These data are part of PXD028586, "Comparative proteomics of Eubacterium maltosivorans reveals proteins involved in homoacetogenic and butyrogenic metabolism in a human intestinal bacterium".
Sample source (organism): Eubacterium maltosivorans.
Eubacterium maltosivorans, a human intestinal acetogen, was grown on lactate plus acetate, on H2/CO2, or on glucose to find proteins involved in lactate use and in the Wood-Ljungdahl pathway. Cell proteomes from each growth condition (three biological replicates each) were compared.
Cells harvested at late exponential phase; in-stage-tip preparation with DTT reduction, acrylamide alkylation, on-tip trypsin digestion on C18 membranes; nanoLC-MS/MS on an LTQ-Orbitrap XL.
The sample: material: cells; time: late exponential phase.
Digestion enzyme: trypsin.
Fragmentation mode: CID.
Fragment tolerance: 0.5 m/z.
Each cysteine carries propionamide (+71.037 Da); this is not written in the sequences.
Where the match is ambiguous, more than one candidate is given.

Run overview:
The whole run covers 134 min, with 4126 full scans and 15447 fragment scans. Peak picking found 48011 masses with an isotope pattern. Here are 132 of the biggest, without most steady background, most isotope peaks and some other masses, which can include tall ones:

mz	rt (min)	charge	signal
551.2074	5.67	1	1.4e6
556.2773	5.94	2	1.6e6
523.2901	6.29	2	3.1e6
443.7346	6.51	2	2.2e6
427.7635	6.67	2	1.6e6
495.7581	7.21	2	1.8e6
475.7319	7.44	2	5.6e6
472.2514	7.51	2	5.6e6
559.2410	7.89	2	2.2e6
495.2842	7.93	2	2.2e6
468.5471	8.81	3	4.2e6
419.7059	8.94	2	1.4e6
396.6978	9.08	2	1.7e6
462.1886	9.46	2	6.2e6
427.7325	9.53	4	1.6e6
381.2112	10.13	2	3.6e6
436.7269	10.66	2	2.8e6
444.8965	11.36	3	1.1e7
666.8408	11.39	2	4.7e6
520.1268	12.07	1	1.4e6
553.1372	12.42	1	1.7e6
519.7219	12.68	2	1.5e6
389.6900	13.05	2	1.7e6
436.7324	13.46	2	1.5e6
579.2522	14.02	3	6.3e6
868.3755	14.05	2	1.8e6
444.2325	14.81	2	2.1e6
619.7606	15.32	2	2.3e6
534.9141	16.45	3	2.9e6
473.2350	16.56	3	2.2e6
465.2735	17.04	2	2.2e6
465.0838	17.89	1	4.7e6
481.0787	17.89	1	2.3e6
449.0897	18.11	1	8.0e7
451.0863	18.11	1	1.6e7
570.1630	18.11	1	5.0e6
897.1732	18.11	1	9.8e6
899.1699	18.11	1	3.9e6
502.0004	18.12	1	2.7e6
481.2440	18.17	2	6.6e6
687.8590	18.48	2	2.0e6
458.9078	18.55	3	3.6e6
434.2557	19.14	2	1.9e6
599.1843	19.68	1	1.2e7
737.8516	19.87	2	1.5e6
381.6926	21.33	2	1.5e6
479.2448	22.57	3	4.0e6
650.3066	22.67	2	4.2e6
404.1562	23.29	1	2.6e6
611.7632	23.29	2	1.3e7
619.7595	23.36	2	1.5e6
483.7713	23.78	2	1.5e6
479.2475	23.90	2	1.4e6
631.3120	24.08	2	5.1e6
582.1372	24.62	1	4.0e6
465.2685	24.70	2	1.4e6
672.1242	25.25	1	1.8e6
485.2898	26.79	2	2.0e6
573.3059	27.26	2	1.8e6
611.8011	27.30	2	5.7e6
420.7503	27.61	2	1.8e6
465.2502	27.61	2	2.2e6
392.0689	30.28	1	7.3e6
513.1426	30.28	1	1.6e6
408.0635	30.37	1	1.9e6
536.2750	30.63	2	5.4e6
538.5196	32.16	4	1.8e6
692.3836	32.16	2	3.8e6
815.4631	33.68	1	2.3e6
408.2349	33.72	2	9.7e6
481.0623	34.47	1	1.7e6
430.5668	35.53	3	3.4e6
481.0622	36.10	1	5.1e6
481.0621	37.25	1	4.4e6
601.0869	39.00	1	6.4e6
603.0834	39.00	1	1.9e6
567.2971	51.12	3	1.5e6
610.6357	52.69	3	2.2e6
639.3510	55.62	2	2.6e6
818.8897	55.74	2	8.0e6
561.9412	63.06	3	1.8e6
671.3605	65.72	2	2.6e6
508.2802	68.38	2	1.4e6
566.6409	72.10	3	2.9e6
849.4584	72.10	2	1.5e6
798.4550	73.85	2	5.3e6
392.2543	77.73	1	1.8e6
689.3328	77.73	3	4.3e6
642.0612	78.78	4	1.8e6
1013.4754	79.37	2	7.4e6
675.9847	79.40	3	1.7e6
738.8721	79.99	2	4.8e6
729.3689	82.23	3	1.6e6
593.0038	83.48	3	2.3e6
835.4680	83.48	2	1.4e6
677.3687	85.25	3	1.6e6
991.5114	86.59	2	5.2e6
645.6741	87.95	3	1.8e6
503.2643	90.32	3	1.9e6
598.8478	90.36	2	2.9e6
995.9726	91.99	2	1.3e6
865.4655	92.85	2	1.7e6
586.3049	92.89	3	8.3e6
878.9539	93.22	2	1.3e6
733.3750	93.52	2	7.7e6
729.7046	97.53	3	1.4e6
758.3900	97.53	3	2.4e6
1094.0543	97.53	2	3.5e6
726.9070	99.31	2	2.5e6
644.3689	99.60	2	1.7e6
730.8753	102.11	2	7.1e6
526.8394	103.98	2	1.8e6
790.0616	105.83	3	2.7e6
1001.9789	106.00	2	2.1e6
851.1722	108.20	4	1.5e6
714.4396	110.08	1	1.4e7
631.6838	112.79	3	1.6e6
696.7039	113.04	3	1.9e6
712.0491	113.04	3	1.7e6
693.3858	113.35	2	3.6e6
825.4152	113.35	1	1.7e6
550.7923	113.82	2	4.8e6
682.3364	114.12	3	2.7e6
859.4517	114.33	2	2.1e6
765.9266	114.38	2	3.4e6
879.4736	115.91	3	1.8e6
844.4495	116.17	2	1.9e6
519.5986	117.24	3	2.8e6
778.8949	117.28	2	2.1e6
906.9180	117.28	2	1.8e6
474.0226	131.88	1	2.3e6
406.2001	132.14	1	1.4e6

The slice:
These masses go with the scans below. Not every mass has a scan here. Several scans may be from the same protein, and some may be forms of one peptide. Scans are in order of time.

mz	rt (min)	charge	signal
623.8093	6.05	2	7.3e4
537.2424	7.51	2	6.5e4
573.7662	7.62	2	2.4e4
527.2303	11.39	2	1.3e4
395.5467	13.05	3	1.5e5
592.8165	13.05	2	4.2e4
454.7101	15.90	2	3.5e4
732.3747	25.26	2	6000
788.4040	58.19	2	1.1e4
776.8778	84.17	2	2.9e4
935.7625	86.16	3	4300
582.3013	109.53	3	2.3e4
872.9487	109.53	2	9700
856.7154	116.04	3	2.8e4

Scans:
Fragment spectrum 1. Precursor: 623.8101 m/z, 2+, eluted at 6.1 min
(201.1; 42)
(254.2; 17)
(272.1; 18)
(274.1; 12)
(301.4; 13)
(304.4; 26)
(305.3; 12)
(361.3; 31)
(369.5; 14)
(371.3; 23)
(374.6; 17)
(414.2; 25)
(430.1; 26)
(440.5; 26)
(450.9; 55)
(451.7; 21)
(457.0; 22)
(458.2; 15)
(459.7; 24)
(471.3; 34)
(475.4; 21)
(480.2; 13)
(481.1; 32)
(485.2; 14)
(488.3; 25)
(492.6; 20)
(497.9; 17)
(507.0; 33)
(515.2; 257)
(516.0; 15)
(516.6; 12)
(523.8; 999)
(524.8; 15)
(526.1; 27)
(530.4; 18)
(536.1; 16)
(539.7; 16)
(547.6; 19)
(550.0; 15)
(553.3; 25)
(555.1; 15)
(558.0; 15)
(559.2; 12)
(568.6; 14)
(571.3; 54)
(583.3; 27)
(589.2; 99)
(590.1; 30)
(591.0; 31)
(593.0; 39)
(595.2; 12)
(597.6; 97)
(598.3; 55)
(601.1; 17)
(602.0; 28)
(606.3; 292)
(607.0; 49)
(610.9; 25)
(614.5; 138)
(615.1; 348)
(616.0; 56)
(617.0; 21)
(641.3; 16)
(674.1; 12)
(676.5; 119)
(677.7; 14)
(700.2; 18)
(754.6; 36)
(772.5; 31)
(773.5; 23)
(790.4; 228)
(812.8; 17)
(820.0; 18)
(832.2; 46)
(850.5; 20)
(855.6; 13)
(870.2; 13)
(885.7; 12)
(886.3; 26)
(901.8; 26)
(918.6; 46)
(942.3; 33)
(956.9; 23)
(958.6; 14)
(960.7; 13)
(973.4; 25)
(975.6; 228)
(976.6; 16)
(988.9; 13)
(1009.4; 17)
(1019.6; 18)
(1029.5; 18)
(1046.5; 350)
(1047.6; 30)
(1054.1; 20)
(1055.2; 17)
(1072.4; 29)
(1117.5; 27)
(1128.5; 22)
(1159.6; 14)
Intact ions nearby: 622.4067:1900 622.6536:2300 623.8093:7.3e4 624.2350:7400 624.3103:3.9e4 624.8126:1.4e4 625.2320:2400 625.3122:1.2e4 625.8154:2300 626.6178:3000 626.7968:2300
Ranking: {"TVAGQNSNNSVR": "99%"}
Fragment matches:
b_2	201.1
y_3	361.3
y_4	475.4
y_9++	488.3
y_10-H2O++ or y_10-NH3++	515.2
y_10++	523.8
b_6-H2O	553.3
y_5	589.2
y_5 13C	590.1
precursor-H2O++	615.1
y_6	676.5
y_6 13C	677.7
y_7	790.4
b_9	886.3
y_8	918.6
b_10	973.4
y_9	975.6
y_9 13C	976.6
y_10	1046.5
y_10 13C	1047.6
b_11	1072.4
y_11-NH3	1128.5

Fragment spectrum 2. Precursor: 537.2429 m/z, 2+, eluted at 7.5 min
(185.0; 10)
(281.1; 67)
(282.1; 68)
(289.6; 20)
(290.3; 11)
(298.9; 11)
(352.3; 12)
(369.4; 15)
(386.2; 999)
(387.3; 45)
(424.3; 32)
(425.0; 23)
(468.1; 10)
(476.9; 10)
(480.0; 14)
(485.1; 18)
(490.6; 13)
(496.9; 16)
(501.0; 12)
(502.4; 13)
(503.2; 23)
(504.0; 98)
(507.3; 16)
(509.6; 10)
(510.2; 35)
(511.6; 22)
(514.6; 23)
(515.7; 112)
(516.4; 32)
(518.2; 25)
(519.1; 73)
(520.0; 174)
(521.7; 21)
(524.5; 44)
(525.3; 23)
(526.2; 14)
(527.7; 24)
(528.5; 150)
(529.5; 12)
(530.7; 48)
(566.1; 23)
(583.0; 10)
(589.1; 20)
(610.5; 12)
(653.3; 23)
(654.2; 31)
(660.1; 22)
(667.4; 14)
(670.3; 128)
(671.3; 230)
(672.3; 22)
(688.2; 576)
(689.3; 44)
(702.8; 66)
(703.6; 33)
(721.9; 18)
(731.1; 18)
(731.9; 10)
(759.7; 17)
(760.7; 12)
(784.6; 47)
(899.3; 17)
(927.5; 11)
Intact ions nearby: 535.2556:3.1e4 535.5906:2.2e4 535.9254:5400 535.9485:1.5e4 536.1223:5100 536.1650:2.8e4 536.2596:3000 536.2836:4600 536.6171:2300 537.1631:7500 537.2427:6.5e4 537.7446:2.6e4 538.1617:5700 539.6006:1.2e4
Ranking: {"DCNQGVPNR": "99%"}
Fragment matches:
y_3	386.2
y_3 13C	387.3
y_5-NH3	525.3
precursor-H2O++	528.5
b_5	589.1
y_6-NH3	653.3
y_6 or b_6-H2O	670.3
b_6-NH3	671.3
b_6-NH3 13C	672.3
b_6	688.2
b_6 13C	689.3
y_7	784.6

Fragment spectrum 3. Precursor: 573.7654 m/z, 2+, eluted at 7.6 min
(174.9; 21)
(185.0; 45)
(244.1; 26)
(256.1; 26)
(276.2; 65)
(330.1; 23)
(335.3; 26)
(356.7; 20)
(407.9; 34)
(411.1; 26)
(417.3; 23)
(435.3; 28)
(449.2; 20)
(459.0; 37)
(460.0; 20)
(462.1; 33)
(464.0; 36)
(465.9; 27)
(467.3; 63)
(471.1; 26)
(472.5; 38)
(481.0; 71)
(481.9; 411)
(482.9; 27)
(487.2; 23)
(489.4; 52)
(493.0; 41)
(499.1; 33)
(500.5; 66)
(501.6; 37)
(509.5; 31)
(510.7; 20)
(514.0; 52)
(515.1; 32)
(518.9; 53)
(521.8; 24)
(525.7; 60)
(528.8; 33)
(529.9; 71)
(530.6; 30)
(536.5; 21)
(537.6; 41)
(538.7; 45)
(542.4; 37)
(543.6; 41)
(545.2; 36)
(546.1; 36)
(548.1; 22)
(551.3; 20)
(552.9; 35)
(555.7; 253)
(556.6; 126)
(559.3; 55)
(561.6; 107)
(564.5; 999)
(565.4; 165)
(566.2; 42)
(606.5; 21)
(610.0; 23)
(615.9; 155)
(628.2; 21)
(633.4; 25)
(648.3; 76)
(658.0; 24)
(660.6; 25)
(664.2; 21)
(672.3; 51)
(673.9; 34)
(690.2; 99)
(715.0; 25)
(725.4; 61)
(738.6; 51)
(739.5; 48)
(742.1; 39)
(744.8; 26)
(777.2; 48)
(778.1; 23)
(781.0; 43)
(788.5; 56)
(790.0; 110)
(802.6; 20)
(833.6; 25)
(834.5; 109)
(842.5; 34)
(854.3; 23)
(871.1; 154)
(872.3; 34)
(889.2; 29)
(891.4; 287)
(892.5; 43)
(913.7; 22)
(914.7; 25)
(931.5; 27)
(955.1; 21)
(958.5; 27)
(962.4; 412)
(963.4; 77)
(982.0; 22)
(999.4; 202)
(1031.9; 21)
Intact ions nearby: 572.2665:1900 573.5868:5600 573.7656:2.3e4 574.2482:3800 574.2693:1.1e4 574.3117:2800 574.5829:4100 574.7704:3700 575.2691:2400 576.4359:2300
Ranking: {"ALAGGEENEKE": "99%"}
Fragment matches:
b_2	185.0
b_3	256.1
y_2	276.2
y_9++	481.9
precursor-H2O++	564.5
b_7	628.2
y_5	648.3
y_7	834.5
y_8	891.4
y_8 13C	892.5
y_9	962.4
y_9 13C	963.4
b_10	999.4

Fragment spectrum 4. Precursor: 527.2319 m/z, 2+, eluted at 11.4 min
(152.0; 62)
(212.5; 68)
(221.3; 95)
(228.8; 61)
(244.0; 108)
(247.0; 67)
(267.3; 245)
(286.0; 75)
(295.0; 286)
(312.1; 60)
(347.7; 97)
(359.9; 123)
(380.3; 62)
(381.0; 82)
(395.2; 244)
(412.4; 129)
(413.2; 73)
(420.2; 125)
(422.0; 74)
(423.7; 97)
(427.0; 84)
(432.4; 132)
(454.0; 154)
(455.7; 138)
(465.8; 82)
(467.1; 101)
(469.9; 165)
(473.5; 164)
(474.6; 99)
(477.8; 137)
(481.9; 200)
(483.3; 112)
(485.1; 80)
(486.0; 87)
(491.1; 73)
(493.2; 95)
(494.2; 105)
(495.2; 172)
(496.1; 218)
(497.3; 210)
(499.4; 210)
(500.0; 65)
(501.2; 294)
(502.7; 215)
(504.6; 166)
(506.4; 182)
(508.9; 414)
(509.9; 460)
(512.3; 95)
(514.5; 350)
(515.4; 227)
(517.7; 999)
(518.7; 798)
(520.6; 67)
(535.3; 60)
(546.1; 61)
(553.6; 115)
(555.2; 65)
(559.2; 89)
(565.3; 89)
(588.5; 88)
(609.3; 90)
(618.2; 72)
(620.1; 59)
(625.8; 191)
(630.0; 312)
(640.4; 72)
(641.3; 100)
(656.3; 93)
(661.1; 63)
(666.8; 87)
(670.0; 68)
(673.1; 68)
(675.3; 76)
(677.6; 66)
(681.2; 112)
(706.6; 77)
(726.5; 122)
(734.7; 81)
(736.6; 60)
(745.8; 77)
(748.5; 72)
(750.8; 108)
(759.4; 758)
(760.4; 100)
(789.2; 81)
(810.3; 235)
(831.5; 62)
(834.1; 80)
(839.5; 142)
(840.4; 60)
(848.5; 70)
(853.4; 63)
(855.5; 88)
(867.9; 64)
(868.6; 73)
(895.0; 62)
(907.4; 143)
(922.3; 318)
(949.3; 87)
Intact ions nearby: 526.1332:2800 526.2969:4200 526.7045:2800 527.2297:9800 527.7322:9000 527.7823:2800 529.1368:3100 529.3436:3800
Ranking: {"MYEEQEPK": "99%"}
Fragment matches:
y_2	244.0
b_2	295.0
y_6++	380.3
y_4	501.2
b_4-H2O	535.3
y_5	630.0
b_5	681.2
y_6	759.4
y_6 13C	760.4
b_6	810.3
b_7	907.4
y_7	922.3

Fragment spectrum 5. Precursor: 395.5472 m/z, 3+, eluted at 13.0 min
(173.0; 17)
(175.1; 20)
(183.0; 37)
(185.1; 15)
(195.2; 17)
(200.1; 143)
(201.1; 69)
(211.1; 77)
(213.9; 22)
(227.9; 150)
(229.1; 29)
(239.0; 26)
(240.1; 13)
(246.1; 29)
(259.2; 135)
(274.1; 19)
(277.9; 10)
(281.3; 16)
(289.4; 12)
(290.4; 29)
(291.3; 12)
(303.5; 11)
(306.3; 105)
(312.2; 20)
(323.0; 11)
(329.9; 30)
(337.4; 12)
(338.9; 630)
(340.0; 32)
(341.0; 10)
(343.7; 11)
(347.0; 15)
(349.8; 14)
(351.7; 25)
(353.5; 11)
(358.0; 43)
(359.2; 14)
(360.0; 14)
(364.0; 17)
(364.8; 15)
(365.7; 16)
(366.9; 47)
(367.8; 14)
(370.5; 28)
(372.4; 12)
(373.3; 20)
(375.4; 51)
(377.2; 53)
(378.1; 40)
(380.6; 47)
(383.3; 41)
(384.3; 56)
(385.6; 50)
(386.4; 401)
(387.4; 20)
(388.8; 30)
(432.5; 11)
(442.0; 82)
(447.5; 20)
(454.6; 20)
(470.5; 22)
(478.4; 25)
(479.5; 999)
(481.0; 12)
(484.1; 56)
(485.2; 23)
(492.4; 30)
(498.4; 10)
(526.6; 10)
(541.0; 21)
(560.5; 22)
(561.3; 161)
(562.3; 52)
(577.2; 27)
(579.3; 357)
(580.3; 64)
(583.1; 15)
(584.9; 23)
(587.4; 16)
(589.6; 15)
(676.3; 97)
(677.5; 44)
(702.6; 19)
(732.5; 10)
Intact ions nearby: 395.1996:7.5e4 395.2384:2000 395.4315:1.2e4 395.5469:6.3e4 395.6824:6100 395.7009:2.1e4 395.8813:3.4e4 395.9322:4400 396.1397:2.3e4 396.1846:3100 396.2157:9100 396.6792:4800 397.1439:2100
Ranking: {"NLPKEEVEAR": "90%"}
Fragment matches:
y_1	175.1
a_2	200.1
y_2	246.1
y_6++	366.9
y_8++	479.5

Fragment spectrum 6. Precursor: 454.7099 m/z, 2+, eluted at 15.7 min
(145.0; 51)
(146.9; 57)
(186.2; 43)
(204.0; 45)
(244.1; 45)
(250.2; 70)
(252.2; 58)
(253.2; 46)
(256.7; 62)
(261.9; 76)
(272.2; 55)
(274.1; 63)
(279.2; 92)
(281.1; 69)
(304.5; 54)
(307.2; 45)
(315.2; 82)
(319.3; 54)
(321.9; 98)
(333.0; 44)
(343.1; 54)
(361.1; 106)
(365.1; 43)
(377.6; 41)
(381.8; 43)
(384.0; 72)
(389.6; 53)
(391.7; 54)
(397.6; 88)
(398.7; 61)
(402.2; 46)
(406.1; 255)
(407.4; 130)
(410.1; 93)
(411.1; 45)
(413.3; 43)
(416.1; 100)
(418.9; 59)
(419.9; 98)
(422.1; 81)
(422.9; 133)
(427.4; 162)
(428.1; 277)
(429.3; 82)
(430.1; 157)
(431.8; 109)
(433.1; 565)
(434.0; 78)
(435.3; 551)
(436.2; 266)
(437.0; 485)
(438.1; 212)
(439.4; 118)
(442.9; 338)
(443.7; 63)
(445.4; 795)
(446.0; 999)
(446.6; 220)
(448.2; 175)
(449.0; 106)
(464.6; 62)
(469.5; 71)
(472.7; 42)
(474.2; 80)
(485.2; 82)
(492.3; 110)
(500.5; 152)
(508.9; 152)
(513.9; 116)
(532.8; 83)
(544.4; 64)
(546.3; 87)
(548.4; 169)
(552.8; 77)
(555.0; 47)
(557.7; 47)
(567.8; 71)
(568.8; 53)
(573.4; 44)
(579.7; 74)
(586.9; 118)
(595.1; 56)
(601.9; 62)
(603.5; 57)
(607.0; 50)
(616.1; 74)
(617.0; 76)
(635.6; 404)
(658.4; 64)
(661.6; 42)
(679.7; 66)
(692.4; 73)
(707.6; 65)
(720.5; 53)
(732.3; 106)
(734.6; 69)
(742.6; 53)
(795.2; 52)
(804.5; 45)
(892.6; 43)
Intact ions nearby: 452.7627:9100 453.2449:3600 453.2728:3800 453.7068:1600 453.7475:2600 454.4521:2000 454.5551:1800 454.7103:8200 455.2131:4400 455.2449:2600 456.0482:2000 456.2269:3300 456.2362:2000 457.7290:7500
Ranking: {"SGESIMER": "99%"}
Fragment matches:
b_2	145.0
b_3	274.1
b_4	361.1
y_3	435.3
precursor-H2O++	446.0
b_5	474.2
y_4	548.4
y_5	635.6
y_7-NH3	804.5

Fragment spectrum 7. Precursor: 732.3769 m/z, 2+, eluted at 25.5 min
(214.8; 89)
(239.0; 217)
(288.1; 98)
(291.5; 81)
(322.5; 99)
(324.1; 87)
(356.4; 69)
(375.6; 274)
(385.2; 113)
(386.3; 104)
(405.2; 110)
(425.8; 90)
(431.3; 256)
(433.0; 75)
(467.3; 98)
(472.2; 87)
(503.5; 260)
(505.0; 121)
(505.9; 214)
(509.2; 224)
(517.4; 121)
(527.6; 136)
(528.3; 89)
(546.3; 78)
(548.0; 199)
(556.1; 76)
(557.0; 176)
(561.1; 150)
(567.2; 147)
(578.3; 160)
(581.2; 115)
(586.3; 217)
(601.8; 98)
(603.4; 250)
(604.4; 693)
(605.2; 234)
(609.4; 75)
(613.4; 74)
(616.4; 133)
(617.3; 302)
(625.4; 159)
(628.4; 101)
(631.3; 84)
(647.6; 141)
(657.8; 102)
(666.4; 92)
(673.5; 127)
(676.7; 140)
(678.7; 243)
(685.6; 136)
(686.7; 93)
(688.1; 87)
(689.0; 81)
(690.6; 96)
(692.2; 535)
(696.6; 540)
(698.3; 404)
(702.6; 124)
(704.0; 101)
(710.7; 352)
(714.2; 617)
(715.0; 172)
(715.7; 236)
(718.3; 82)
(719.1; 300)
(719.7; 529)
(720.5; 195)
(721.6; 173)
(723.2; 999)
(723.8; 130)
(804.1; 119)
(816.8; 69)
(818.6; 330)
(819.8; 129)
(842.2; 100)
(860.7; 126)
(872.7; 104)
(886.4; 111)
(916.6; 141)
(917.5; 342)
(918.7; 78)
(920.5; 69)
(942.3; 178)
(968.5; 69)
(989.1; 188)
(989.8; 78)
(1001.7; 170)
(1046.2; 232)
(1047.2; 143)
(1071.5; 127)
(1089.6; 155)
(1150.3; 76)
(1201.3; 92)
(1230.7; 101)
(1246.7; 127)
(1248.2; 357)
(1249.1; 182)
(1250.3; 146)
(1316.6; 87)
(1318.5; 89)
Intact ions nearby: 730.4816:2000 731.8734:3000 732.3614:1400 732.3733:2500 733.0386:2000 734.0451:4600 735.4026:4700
Ranking: {"ITESDVVDTERAK isolated at M+1": "99%"}
Fragment matches:
y_3-H2O	356.4
b_4	431.3
y_4	503.5
b_5-H2O	528.3
b_5	546.3
y_5	604.4
y_6	719.7
precursor-H2O++	723.2
y_7	818.6
y_8	917.5
b_10-H2O	1071.5
b_10	1089.6
b_12	1316.6

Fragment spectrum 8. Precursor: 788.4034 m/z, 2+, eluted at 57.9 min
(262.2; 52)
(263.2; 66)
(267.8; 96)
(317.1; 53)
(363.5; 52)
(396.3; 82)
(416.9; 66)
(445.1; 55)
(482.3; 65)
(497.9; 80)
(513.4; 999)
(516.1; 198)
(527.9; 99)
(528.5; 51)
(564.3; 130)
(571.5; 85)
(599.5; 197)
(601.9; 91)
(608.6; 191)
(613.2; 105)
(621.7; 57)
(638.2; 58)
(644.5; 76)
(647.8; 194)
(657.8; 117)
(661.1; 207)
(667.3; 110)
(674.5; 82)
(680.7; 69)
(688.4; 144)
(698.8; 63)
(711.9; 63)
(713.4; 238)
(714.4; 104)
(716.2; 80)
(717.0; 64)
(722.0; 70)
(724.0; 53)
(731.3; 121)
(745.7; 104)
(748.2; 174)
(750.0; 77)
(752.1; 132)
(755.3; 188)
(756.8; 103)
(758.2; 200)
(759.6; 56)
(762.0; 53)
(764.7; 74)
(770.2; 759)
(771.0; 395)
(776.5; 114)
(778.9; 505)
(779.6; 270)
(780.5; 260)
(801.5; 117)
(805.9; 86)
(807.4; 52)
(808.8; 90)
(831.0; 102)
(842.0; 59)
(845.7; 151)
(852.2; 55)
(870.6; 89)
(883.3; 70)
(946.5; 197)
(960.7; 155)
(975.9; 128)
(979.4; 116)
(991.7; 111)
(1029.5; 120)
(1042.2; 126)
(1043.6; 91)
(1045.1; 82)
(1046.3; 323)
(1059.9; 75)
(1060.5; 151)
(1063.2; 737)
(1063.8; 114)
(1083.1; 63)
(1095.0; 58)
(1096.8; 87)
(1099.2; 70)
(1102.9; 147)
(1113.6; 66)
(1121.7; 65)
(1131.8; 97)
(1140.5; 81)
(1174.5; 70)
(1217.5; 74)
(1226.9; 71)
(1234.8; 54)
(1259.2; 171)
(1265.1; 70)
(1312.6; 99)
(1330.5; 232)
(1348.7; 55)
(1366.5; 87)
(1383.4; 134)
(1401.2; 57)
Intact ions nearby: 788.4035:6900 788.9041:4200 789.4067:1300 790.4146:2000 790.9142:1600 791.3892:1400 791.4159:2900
Ranking: {"TVMIANTSNMPVAAR": "99%"}
Fragment matches:
y_3	317.1
b_4	445.1
y_5	513.4
b_5	516.1
b_6-NH3	613.2
y_13++	688.4
b_7	731.3
y_7	758.2
precursor-H2O++	779.6
y_9	946.5
b_10-NH3	1046.3
y_10	1060.5
b_10	1063.2
b_13-H2O	1312.6
b_13	1330.5
b_14-H2O	1383.4

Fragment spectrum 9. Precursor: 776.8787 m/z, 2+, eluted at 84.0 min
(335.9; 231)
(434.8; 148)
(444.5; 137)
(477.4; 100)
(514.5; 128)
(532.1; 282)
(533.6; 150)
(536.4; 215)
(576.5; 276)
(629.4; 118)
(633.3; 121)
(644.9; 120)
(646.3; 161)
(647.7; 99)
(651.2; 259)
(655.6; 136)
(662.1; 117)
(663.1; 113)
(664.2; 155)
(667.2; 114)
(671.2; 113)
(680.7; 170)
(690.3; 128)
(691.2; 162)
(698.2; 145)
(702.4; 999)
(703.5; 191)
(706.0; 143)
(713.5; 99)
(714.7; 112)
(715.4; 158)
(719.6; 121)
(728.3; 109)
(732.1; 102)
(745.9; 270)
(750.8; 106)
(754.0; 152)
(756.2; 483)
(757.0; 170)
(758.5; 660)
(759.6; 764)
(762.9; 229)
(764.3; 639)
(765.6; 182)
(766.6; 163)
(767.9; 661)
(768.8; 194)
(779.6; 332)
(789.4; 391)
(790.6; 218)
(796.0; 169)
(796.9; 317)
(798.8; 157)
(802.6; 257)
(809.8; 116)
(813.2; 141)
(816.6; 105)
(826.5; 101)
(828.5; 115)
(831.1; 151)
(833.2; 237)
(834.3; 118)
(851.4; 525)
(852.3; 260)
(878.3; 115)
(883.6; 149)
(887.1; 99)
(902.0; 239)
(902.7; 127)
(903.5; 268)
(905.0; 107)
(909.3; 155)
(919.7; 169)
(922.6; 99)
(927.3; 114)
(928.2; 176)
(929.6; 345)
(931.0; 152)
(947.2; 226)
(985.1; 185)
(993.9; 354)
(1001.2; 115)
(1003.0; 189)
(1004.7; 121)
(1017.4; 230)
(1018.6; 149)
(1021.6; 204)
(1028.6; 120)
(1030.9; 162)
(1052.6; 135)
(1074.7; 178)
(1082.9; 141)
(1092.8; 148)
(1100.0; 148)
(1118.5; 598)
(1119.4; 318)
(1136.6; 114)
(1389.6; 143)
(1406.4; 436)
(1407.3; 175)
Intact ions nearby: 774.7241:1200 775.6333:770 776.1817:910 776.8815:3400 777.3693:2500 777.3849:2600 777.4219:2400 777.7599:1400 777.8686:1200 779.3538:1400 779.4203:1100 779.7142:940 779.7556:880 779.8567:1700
Ranking: {"GYDVTDLSGLDNGVK": "99%"}
Fragment matches:
b_3	335.9
y_5	532.1
b_6	651.2
y_7	702.4
y_7 13C	703.5
b_7	764.3
precursor-H2O++	767.9
y_8	789.4
b_8	851.4
b_8 13C	852.3
y_10	1017.4
y_10 13C	1018.6
y_11	1118.5
y_11 13C	1119.4
b_11	1136.6
b_14-NH3	1389.6
b_14	1406.4
b_14 13C	1407.3

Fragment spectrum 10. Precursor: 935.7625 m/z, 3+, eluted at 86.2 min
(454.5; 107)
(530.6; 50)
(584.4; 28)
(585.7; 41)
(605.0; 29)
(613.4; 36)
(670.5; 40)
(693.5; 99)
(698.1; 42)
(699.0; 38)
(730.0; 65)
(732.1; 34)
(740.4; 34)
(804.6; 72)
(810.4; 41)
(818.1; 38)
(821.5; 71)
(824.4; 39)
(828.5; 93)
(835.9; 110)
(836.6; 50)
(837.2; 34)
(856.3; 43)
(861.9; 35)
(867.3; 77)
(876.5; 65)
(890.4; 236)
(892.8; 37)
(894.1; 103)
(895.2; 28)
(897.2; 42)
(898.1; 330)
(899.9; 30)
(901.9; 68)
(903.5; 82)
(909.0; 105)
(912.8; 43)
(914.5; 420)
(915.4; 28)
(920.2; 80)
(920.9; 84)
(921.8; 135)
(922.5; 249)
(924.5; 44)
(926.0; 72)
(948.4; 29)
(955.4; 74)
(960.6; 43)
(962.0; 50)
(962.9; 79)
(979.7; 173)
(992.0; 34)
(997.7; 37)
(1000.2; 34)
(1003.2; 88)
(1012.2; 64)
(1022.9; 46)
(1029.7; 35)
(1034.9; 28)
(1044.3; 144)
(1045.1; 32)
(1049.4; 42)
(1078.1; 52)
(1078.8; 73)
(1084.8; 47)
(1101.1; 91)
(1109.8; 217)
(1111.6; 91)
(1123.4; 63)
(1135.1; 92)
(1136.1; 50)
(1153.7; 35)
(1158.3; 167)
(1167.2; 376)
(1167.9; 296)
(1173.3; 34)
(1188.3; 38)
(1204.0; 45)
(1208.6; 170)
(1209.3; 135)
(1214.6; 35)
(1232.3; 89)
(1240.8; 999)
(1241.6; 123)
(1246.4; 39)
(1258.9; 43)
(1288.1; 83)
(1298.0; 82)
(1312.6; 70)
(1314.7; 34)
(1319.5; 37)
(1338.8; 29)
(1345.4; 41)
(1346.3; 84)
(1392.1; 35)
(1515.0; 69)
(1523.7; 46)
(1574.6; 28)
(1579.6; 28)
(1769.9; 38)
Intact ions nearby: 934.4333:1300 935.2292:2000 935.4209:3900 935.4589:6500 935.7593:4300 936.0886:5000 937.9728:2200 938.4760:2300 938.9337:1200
Ranking: no confident match

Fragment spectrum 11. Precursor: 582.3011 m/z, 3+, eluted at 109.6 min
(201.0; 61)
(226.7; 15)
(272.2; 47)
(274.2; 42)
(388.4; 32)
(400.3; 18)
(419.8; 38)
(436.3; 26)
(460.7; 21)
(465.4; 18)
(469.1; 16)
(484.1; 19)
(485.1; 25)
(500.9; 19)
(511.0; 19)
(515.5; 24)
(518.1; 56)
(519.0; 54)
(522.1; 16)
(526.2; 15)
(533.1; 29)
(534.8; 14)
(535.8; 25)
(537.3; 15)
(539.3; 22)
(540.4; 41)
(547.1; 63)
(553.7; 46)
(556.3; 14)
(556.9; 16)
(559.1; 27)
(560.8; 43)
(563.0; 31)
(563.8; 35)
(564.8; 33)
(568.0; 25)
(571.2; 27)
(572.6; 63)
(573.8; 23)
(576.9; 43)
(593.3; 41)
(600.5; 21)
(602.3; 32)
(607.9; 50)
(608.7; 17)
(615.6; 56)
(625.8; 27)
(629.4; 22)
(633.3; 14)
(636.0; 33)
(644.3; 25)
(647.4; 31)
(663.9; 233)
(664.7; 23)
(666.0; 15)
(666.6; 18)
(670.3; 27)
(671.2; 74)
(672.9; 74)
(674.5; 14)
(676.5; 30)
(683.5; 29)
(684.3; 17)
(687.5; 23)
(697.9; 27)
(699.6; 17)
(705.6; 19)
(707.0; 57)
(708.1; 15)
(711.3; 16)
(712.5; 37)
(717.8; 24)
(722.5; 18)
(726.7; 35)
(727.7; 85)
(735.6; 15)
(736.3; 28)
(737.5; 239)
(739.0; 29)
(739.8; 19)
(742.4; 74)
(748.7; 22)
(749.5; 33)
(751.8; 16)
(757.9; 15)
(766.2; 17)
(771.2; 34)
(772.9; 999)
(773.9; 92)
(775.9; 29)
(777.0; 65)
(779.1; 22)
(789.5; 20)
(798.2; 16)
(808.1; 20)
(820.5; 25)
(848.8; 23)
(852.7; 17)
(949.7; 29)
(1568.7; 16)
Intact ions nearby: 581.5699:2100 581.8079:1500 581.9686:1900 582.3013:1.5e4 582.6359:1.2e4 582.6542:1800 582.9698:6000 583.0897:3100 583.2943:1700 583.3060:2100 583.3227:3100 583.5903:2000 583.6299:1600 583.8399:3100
Ranking: {"SLAFYEDALGFKEVR": "99%"}
Fragment matches:
b_2	201.0
b_3	272.2
y_2	274.2
y_9++	518.1
b_11++	607.9
y_11++	663.9
b_13-H2O++	727.7
b_13++	736.3
y_12++	737.5
y_13++	772.9

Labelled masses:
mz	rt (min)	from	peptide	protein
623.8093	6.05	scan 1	TVAGQNSNNSVR	Vitamin B12-dependent ribonucleotide reductase (A0A4P9C4M6)
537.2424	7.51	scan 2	DCNQGVPNR	Vitamin B12-dependent ribonucleotide reductase (A0A4P9C4M6)
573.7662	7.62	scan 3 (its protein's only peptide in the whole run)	ALAGGEENEKE	histidine kinase (A0A4P9C717) (rests on one peptide)
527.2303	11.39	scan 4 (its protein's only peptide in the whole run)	MYEEQEPK	HdeD family acid-resistance protein (A0A4P9CDA3) (rests on one peptide)
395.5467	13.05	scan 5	NLPKEEVEAR	gltX
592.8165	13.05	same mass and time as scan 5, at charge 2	NLPKEEVEAR	gltX
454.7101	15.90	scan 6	SGESIMER	atpA
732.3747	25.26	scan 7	ITESDVVDTERAK isolated at M+1	gltX
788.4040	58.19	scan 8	TVMIANTSNMPVAAR	atpA
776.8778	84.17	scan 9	GYDVTDLSGLDNGVK	gloA
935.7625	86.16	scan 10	unassigned	-
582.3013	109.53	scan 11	SLAFYEDALGFKEVR	gloA
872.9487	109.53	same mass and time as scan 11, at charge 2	SLAFYEDALGFKEVR	gloA
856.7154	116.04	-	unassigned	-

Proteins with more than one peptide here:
- Scans 1 and 2: 2 peptides of Vitamin B12-dependent ribonucleotide reductase (CPZ25_002855, A0A4P9C4M6). These scans cover residues 302-313 and 787-795 of its 979 residues.
- Scans 5 and 7: 2 peptides of Glutamate--tRNA ligase (gltX, A0A4P9CEH4). These scans cover residues 141-150 and 421-433 of its 494 residues.
- Scans 6 and 8: 2 peptides of V-type ATP synthase alpha chain (atpA, A0A4P9C5I3). These scans cover residues 289-311 of its 595 residues.
- Scans 9 and 11: 2 peptides of Aldoketomutase (gloA, A0A4P9C6D6). These scans cover residues 19-33 and 95-109 of its 128 residues.